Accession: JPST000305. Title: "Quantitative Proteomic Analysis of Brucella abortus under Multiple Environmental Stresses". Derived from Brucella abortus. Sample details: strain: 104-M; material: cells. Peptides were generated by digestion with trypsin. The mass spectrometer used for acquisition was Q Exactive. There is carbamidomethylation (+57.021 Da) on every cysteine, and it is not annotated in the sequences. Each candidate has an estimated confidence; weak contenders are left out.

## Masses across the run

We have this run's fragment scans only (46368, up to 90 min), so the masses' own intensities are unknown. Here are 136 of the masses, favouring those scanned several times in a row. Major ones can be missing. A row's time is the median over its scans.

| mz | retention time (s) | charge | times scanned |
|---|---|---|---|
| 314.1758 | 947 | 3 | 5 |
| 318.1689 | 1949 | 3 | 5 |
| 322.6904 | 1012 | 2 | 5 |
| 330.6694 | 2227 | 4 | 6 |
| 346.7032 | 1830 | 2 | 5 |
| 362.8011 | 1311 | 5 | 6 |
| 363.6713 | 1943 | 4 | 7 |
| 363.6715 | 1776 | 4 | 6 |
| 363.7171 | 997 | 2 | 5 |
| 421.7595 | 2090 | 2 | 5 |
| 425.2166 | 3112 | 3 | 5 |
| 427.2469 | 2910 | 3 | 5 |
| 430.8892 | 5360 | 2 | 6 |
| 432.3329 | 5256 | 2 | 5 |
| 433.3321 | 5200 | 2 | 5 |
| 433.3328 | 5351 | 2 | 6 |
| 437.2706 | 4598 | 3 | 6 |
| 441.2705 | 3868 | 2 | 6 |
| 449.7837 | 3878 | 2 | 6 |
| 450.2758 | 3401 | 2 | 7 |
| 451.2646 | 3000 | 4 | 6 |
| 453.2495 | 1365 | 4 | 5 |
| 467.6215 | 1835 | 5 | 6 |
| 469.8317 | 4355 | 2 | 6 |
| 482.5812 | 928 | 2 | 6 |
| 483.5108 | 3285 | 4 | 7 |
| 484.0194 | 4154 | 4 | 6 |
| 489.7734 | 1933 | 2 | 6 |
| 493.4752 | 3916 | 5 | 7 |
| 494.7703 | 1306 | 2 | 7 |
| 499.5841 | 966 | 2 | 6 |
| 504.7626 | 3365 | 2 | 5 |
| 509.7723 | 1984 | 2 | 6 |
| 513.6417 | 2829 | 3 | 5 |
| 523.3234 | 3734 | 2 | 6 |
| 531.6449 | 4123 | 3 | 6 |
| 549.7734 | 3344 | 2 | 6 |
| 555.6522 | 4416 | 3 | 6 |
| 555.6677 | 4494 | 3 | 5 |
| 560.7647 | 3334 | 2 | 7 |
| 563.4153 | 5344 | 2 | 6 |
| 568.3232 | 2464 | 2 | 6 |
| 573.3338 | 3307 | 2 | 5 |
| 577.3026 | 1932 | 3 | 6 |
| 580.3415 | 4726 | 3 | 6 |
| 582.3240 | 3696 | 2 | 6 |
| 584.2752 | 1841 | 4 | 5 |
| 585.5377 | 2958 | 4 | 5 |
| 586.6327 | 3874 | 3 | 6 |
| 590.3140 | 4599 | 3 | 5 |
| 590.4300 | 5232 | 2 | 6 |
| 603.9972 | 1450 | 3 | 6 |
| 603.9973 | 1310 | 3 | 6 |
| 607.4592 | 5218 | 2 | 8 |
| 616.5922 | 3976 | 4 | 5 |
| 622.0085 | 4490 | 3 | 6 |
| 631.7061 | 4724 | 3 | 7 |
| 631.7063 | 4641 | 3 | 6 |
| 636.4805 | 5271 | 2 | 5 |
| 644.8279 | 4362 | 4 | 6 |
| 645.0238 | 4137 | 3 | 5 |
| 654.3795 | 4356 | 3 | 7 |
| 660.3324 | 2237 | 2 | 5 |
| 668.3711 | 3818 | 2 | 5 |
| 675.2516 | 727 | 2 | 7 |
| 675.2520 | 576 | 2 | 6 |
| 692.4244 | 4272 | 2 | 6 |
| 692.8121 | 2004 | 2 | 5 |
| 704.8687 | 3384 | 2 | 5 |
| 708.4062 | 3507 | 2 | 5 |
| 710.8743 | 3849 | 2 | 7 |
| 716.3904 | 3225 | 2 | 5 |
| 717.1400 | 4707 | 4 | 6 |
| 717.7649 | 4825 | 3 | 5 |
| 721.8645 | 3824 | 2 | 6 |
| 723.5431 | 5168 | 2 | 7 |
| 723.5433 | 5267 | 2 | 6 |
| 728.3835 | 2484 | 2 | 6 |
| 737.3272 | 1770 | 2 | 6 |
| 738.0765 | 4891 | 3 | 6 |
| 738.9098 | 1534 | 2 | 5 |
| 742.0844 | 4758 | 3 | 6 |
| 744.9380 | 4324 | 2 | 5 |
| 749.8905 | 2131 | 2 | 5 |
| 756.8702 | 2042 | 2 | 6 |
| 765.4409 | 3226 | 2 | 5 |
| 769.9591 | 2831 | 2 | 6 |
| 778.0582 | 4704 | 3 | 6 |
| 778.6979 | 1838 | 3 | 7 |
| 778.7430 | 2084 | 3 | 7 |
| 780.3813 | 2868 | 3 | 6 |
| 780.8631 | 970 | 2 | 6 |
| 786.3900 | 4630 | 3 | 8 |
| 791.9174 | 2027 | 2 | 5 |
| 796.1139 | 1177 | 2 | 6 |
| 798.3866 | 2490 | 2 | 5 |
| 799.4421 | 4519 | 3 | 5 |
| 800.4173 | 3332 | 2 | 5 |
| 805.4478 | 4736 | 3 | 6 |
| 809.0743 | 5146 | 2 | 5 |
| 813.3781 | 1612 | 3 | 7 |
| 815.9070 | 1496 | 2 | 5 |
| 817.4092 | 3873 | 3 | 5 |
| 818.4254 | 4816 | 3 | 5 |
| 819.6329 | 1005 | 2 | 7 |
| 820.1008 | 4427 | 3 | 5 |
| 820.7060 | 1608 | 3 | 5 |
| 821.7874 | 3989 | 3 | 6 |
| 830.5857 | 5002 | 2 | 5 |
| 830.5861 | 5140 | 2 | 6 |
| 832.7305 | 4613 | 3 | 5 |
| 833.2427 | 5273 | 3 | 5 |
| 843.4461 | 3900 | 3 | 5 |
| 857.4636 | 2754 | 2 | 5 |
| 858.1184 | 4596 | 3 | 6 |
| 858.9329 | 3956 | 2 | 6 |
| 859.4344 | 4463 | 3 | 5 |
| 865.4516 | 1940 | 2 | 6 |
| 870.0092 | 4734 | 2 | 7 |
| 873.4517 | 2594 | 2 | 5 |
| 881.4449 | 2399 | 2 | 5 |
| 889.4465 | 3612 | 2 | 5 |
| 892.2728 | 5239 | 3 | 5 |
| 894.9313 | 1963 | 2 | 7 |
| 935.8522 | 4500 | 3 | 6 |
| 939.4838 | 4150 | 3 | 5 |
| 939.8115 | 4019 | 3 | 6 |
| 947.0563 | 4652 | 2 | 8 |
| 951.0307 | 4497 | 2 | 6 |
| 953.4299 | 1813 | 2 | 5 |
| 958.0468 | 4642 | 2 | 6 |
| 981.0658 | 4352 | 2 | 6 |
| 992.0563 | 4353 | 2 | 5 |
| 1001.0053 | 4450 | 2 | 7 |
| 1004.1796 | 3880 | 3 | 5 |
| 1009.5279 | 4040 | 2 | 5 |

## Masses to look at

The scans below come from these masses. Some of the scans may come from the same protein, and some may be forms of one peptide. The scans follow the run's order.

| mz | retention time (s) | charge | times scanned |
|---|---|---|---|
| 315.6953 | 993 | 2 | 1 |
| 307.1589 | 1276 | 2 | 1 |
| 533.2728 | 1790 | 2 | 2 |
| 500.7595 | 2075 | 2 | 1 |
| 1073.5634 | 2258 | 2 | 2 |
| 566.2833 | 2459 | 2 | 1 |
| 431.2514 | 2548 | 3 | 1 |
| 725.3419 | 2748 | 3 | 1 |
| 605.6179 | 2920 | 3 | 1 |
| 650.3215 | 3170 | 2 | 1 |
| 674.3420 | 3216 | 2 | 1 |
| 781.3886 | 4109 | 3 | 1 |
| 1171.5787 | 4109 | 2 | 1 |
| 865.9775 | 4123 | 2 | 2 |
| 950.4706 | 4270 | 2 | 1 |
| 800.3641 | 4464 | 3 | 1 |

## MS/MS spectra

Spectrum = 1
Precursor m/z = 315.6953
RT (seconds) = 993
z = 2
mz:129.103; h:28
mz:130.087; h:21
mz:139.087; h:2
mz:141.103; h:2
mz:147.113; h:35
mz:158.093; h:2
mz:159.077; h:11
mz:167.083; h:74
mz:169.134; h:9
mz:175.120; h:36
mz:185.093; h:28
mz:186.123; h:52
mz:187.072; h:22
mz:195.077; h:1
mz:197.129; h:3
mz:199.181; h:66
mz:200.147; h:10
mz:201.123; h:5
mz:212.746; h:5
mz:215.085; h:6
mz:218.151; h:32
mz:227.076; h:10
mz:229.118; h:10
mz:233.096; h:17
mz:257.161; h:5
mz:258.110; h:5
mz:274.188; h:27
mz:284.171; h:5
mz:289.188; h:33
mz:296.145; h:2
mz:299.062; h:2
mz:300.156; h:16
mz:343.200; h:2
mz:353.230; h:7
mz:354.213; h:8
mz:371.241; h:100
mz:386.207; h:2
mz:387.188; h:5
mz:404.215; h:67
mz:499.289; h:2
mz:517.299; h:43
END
What each peak is: no assignments
Proposed sequence: unassigned

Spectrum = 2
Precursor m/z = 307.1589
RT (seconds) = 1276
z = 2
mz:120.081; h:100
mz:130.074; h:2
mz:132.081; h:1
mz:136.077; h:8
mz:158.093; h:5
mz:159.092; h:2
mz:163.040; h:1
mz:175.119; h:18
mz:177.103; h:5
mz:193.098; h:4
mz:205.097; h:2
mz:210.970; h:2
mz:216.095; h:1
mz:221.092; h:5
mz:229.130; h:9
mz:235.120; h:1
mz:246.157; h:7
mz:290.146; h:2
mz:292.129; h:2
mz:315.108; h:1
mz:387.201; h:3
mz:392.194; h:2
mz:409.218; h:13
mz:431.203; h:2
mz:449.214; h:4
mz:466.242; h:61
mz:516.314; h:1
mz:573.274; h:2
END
What each peak is: no assignments
Proposed sequence: unknown

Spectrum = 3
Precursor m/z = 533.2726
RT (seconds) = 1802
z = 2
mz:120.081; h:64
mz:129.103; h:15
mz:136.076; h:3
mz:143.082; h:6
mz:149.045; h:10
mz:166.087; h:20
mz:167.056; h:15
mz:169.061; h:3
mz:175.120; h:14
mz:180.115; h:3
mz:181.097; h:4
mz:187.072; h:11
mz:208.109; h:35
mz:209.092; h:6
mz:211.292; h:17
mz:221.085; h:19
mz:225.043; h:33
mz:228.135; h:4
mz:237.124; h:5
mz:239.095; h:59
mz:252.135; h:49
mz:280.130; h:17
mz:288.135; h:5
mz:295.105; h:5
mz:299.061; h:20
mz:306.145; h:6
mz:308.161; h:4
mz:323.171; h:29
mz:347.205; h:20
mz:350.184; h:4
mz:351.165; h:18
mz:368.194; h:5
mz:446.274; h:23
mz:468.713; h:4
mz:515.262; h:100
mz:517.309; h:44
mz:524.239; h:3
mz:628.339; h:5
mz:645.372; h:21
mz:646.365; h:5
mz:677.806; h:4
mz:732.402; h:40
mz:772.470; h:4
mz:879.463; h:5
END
What each peak is:
y1 +R	175.12
y3 +TA	347.21
y4 +V	446.27
y5 +A	517.31
y6 +Q	645.37
y7 +S	732.40
b2 +EG	187.07
y6-NH3	628.34
b2-H2O	169.06
a3	306.15
F immonium	120.08
Proposed sequence: EGFSQAVTAR
How sure: high
Protein: Methylenetetrahydrofolate--tRNA-(uracil-5-)-methyltransferase TrmFO (trmFO, Q57DL3)

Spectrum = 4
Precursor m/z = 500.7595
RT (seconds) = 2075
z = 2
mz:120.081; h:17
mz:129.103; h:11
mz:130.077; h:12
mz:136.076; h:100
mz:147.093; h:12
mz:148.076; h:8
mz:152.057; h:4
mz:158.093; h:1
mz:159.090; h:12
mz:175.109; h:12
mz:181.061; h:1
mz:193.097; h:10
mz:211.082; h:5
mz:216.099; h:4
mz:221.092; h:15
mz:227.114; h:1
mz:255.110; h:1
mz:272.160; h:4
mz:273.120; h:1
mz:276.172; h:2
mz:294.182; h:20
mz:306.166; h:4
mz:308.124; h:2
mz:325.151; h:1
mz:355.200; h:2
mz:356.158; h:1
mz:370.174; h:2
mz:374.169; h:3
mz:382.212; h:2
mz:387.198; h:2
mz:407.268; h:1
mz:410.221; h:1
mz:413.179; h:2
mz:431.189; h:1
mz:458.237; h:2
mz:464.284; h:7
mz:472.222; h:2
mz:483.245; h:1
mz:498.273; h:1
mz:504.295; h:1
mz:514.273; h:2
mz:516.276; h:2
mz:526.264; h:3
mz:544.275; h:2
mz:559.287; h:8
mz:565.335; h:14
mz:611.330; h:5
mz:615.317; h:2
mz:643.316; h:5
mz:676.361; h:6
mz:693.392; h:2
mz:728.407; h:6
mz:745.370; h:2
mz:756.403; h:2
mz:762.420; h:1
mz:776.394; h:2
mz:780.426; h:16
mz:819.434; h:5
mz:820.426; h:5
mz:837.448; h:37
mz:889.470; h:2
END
What each peak is:
y2 +FK	294.18
y3 +I	407.27
y4 +G	464.28
y5 +T	565.34
y6 +Q	693.39
y7 +S	780.43
y8 +G	837.45
b2 +YG	221.09
b3 +S	308.12
y1-H2O	129.10
y2-H2O	276.17
y6-NH3	676.36
y7-H2O	762.42
y8-H2O	819.43
y8-NH3	820.43
y8-H2O++	410.22
a2	193.10
int(SQ)	216.10
int(GSQ-H2O)	255.11
int(TGI)	272.16
int(GSQ)	273.12
int(GSQT)	374.17
F immonium	120.08
Y immonium	136.08
Proposed sequence: YGSQTGIFK
How sure: high
Protein: Methylenetetrahydrofolate--tRNA-(uracil-5-)-methyltransferase TrmFO (trmFO, Q57DL3)

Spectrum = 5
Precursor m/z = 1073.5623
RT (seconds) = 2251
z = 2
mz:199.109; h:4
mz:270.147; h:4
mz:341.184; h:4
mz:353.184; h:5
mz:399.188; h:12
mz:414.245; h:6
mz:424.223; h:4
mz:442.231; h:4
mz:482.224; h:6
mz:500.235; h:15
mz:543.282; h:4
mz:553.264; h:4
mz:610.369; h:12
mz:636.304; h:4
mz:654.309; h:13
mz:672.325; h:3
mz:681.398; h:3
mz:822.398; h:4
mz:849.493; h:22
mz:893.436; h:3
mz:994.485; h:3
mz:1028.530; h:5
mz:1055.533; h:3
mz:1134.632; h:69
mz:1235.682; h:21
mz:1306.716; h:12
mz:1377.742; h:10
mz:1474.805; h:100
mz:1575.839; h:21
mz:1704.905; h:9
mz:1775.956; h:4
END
What each peak is: no assignments
Proposed sequence: no reliable match

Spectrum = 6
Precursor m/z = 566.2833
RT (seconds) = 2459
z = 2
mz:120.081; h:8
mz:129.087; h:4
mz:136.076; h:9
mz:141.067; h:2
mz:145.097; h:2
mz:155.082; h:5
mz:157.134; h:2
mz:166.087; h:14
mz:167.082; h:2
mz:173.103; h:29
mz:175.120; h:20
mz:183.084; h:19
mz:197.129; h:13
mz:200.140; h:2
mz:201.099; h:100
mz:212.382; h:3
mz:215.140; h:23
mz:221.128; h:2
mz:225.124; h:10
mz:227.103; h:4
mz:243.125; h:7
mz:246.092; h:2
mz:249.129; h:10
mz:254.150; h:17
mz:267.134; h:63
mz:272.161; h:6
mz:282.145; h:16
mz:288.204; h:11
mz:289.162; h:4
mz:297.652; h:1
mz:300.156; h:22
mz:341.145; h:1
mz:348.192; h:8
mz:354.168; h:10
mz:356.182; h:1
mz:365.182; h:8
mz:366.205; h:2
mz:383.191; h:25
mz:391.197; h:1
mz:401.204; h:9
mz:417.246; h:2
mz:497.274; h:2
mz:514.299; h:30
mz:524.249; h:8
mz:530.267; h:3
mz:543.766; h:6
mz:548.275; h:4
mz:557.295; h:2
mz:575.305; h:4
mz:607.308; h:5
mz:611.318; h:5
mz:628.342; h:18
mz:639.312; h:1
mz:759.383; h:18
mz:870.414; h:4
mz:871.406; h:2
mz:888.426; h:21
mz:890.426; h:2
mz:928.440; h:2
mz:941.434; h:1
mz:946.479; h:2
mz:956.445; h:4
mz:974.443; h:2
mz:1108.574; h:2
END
What each peak is: no assignments
Proposed sequence: unidentified
Part of the spectrum fits: ELEMNPELR (2+), giving y1 175.12, y2 288.20, y3 417.25, y4 514.30, y5 628.34, y6 759.38, y7 888.43, b8 956.45

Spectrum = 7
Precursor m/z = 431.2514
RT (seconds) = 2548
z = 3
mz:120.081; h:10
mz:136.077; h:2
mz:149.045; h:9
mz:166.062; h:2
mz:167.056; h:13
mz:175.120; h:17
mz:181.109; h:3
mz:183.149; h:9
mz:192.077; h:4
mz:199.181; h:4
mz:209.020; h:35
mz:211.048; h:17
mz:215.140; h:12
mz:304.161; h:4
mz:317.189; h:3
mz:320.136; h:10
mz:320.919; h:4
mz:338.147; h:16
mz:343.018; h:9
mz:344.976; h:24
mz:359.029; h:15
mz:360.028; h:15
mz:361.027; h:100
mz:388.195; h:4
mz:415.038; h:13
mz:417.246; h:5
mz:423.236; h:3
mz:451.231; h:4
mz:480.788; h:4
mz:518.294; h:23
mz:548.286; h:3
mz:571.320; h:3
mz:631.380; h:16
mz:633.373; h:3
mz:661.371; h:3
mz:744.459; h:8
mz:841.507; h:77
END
What each peak is:
y1 +R	175.12
y2 +E	304.16
y3 +I	417.25
y4 +T	518.29
y5 +I	631.38
y6 +L	744.46
y7 +P	841.51
b4	451.23
b5 +P	548.29
b6 +L	661.37
y8-H2O++	480.79
a2	215.14
a4	423.24
a6	633.37
int(EAH-H2O)	320.14
int(EAH)	338.15
Proposed sequence: LEAHPLITIER
How sure: high
Protein: Methylenetetrahydrofolate--tRNA-(uracil-5-)-methyltransferase TrmFO (trmFO, Q57DL3)

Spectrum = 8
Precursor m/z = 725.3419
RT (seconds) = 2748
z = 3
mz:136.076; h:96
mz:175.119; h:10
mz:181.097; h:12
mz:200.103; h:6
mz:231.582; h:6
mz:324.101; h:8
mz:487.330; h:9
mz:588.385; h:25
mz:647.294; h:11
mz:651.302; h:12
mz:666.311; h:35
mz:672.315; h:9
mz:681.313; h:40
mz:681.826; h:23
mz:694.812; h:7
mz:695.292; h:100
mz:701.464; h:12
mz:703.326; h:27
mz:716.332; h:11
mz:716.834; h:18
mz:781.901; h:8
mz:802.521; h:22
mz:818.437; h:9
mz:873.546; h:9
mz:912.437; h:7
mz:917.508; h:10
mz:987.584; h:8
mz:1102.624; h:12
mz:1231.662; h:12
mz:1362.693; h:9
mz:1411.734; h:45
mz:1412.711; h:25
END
What each peak is: no assignments
Proposed sequence: not identified

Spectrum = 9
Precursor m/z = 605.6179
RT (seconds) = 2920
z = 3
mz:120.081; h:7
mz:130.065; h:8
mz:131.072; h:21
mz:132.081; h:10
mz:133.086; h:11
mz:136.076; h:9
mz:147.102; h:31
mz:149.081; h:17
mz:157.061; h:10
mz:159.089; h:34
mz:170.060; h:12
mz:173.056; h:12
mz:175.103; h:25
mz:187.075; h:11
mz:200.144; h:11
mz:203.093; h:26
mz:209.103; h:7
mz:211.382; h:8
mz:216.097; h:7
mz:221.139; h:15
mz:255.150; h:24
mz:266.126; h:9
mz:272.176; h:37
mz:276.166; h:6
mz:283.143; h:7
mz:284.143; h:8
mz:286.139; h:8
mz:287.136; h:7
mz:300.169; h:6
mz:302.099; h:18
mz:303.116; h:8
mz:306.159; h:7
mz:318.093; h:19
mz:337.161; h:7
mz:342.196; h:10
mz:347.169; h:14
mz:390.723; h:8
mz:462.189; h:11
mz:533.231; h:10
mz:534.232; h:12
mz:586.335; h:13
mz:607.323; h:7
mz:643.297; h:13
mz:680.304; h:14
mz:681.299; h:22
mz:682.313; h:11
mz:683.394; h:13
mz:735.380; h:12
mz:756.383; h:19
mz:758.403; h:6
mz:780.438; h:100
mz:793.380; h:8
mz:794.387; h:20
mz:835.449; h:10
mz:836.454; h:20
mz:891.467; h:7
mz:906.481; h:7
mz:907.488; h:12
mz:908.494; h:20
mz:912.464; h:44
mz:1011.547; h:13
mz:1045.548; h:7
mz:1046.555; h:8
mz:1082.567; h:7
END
What each peak is:
y2 +MR	306.16
y5 +HAE	643.30
y6 +L	756.38
y8 +GV	912.46
y9 +V	1011.55
y10 +A	1082.57
b3 +SDD	318.09
y3-H2O++	209.10
b14-NH3++	682.31
Proposed sequence: SDDAETNAVGVLHAEMR
How sure: fairly high
Protein: Methylenetetrahydrofolate--tRNA-(uracil-5-)-methyltransferase TrmFO (trmFO, Q57DL3)
Likely interfering peptide: WLEGVIAHQPPPAVSGR (3+), giving b2 300.17, y6 586.34, y8 780.44, b8 906.48, y9 908.49, y10 1045.55

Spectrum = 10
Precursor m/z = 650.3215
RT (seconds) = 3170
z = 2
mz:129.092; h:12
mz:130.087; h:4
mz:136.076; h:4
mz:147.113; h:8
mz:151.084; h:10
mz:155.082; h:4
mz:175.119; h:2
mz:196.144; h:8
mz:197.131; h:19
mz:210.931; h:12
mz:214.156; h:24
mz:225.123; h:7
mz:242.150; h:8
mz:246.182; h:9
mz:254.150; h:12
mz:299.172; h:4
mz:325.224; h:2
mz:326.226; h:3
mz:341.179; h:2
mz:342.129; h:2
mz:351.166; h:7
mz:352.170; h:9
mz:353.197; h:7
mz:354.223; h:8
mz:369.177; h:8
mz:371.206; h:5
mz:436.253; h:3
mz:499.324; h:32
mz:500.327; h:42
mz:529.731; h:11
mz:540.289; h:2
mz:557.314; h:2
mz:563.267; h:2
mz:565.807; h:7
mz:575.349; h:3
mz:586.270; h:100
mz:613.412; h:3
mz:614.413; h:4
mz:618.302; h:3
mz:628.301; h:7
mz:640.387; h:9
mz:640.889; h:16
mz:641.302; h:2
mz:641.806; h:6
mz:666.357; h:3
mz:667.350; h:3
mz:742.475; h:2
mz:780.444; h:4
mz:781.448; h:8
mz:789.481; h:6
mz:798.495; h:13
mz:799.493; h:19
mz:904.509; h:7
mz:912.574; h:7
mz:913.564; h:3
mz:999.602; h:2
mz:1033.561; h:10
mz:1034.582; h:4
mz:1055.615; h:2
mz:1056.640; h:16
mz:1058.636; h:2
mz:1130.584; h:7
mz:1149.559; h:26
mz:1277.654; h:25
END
What each peak is: no assignments
Proposed sequence: unknown

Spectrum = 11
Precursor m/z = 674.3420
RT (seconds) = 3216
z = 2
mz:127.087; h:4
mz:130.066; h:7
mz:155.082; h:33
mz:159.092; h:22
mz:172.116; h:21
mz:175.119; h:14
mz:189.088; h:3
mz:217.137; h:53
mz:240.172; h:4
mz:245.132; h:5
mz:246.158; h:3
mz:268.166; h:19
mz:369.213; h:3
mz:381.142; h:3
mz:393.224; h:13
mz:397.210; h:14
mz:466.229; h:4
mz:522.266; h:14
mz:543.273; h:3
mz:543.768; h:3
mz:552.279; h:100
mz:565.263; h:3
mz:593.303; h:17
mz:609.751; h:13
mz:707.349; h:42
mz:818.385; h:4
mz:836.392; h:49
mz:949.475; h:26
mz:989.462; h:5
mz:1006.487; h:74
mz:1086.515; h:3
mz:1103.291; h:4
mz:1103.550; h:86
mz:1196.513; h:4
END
What each peak is:
y1 +R	175.12
y2 +A	246.16
y3 +F	393.22
y4 +E	522.27
y5 +A	593.30
y6 +N	707.35
y7 +E	836.39
y8 +L	949.48
y9 +G	1006.49
y10 +P	1103.55
y10++	552.28
b2 +MI	245.13
y7-H2O	818.39
y9-NH3	989.46
y10-NH3	1086.52
y10-H2O++	543.27
y10-NH3++	543.77
a2	217.14
int(PG-CO)	127.09
int(PG)	155.08
int(IPG)	268.17
int(PGLE)	397.21
Proposed sequence: MIPGLENAEFAR
How sure: high
Protein: Methylenetetrahydrofolate--tRNA-(uracil-5-)-methyltransferase TrmFO (trmFO, Q57DL3)

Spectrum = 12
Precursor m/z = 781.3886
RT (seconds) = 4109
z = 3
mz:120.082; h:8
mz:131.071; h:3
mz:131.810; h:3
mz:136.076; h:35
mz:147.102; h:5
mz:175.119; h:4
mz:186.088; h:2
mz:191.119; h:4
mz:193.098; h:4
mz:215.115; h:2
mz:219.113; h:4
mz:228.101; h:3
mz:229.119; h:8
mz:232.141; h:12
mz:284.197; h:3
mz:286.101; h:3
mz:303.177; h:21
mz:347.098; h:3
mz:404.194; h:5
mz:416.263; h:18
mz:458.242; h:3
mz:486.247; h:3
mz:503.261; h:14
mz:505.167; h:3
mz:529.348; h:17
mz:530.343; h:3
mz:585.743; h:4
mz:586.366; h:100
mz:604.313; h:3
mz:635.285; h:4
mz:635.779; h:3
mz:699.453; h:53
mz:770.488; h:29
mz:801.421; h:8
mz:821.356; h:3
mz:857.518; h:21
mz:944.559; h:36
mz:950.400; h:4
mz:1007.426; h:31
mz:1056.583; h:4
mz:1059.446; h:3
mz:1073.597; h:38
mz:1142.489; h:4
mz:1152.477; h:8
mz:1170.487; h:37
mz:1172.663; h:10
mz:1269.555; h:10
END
What each peak is:
y1 +R	175.12
y2 +G	232.14
y3 +A	303.18
y4 +L	416.26
y5 +L	529.35
y6 +G	586.37
y7 +I	699.45
y8 +A	770.49
y9 +S	857.52
y10 +S	944.56
y11 +E	1073.60
y12 +V	1172.66
b2 +FA	219.11
b4 +GQ	404.19
b5 +V	503.26
b6 +T	604.31
b8 +GC	821.36
b9 +E	950.40
b10 +G	1007.43
b11 +Y	1170.49
b12 +V	1269.56
y2-NH3	215.12
y11-NH3	1056.58
b11-H2O	1152.48
a2	191.12
a11	1142.49
int(GQ)	186.09
int(VE)	229.12
int(IGL)	284.20
F immonium	120.08
Y immonium	136.08
Proposed sequence: FAGQVTGCEGYVESSAIGLLAGR
How sure: high
Protein: Methylenetetrahydrofolate--tRNA-(uracil-5-)-methyltransferase TrmFO (trmFO, Q57DL3)

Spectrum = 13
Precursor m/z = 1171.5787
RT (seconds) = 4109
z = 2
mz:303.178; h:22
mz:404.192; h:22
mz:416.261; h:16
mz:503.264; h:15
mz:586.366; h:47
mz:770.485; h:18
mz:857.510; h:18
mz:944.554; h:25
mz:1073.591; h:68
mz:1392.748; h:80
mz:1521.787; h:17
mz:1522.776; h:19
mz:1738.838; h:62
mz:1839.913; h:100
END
Same neutral mass as scan 12, at another charge and at about the same time. Shared peaks include that scan's b5, y3, y4, y6, y8, y9, y10 and y11.
What each peak is:
y3 +AGR	303.18
y4 +L	416.26
y6 +GL	586.37
y8 +AI	770.49
y9 +S	857.51
y10 +S	944.55
y11 +E	1073.59
y14 +GYV	1392.75
y15 +E	1521.79
y17 +GC	1738.84
b4	404.19
b5 +V	503.26
Proposed sequence: FAGQVTGCEGYVESSAIGLLAGR
How sure: high
Protein: Methylenetetrahydrofolate--tRNA-(uracil-5-)-methyltransferase TrmFO (trmFO, Q57DL3)

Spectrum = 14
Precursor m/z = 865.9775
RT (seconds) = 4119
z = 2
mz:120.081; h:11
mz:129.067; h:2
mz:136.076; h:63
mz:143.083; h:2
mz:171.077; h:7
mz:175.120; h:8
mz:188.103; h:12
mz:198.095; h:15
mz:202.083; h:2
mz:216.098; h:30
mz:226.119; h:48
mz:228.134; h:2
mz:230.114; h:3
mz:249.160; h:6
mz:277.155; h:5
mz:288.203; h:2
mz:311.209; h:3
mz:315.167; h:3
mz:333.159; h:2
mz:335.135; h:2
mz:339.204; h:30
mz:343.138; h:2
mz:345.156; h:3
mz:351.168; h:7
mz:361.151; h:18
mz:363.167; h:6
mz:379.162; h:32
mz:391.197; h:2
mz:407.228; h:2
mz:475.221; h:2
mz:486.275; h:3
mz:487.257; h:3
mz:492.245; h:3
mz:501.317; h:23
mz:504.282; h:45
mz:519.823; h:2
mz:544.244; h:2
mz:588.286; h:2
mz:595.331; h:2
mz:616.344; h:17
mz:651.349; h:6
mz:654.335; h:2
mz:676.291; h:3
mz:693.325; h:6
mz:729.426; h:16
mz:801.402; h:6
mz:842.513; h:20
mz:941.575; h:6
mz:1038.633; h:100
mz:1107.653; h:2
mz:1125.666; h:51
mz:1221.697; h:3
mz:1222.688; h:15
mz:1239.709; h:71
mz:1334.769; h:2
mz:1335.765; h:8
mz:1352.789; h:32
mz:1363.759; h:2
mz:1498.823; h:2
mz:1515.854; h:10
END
What each peak is:
y1 +R	175.12
y2 +L	288.20
y4 +NV	501.32
y5 +D	616.34
y6 +L	729.43
y7 +L	842.51
y8 +V	941.58
y9 +P	1038.63
y9++	519.82
y10 +S	1125.67
y11 +N	1239.71
y12 +L	1352.79
y13 +Y	1515.85
b2 +NT	216.10
b3 +Y	379.16
b4 +L	492.25
b6 +NS	693.33
y10-H2O	1107.65
y11-H2O	1221.70
y11-NH3	1222.69
y12-H2O	1334.77
y12-NH3	1335.77
y13-NH3	1498.82
b3-H2O	361.15
b4-NH3	475.22
b5-H2O	588.29
b6-NH3	676.29
a2	188.10
a3	351.17
int(NS)	202.08
int(LN)	228.13
int(YL-CO)	249.16
int(YL)	277.16
int(LNS)	315.17
int(YLN)	391.20
Y immonium	136.08
Proposed sequence: NTYLNSPVLLDNVLR
How sure: high
Protein: Methylenetetrahydrofolate--tRNA-(uracil-5-)-methyltransferase TrmFO (trmFO, Q57DL3)

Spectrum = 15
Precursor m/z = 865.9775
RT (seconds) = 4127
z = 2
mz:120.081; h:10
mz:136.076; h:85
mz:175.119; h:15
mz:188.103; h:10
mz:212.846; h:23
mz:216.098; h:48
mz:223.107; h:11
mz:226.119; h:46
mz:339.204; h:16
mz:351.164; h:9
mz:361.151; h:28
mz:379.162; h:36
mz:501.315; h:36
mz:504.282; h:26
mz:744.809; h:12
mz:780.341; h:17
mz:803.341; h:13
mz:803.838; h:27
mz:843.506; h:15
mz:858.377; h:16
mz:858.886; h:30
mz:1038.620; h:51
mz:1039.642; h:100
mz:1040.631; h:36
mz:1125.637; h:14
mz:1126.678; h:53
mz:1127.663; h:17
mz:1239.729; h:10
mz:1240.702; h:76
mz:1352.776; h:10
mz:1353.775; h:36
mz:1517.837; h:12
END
Same precursor as scan 14 and at about the same time. Shared peaks include scan 14's b2, b3, y1 and y4.
What each peak is:
y1 +R	175.12
y4 +NVL	501.32
b2 +NT	216.10
b3 +Y	379.16
b3-H2O	361.15
a2	188.10
a3	351.16
Y immonium	136.08
Proposed sequence: NTYLNSPVLLDNVLR
How sure: fairly high
Protein: Methylenetetrahydrofolate--tRNA-(uracil-5-)-methyltransferase TrmFO (trmFO, Q57DL3)

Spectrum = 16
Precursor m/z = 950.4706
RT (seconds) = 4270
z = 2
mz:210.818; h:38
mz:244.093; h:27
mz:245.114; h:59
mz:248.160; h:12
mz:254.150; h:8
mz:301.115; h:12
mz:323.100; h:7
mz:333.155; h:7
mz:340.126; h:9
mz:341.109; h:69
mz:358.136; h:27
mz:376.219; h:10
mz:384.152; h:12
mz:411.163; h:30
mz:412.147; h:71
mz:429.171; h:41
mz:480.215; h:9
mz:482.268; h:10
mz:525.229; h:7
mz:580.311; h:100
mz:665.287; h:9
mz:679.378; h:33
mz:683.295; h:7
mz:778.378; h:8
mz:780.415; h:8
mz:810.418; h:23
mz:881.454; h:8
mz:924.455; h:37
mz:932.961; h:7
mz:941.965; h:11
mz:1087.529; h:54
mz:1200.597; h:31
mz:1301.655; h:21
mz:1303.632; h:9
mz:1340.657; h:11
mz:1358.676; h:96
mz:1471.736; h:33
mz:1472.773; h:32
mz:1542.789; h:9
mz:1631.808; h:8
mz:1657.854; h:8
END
What each peak is:
y2 +TK	248.16
y3 +Q	376.22
y5 +GF	580.31
y6 +V	679.38
y7 +M	810.42
y8 +N	924.46
y9 +Y	1087.53
y10 +L	1200.60
y11 +T	1301.66
y12 +G	1358.68
y13 +L	1471.74
y14 +A	1542.79
b2 +QD	244.09
b3 +N	358.14
b4 +A	429.17
y12-H2O	1340.66
b3-H2O	340.13
b3-NH3	341.11
b4-H2O	411.16
b4-NH3	412.15
b5-NH3	525.23
b7-NH3	683.30
parent-NH3++	941.97
int(DNA)	301.12
int(GFQ)	333.16
Proposed sequence: QDNALGTLYNMVGFQTK
How sure: high
Protein: Methylenetetrahydrofolate--tRNA-(uracil-5-)-methyltransferase TrmFO (trmFO, Q57DL3)

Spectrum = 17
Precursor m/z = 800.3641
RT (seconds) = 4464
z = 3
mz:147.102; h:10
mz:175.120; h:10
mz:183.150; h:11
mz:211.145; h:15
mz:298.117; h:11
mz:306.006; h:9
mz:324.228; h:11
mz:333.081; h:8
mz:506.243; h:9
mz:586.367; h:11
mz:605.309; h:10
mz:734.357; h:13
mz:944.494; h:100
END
What each peak is:
y1 +R	175.12
y4 +MAE	506.24
y5 +V	605.31
y6 +E	734.36
y8 +PI	944.49
b2-H2O	298.12
int(LP-CO)	183.15
int(LP)	211.15
int(LPI)	324.23
Proposed sequence: EWEGTPYFDGCLPIEVMAER
How sure: fairly high
Protein: Methylenetetrahydrofolate--tRNA-(uracil-5-)-methyltransferase TrmFO (trmFO, Q57DL3)

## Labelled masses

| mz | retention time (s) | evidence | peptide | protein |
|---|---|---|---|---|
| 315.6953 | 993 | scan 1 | unlabelled | - |
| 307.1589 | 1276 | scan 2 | unlabelled | - |
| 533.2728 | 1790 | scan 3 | EGFSQAVTAR | trmFO |
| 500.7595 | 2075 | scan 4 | YGSQTGIFK | trmFO |
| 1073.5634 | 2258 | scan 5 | unlabelled | - |
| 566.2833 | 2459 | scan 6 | unlabelled | - |
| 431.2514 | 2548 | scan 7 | LEAHPLITIER | trmFO |
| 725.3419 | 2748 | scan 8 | unlabelled | - |
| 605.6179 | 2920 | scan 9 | SDDAETNAVGVLHAEMR | trmFO |
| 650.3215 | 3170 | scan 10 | unlabelled | - |
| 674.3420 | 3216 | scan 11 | MIPGLENAEFAR | trmFO |
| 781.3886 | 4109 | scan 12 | FAGQVTGCEGYVESSAIGLLAGR | trmFO |
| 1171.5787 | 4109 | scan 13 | FAGQVTGCEGYVESSAIGLLAGR | trmFO |
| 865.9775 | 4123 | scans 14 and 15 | NTYLNSPVLLDNVLR | trmFO |
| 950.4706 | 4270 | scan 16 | QDNALGTLYNMVGFQTK | trmFO |
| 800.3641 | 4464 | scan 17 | EWEGTPYFDGCLPIEVMAER | trmFO |

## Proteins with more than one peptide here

- Scans 3, 4, 7, 9, 11, 12, 13, 14, 15, 16 and 17: 9 peptides of Methylenetetrahydrofolate--tRNA-(uracil-5-)-methyltransferase TrmFO (trmFO, Q57DL3). These scans cover residues 63-79, 105-125, 229-248, 281-297, 300-320, 327-341 and 350-372 of its 466 residues.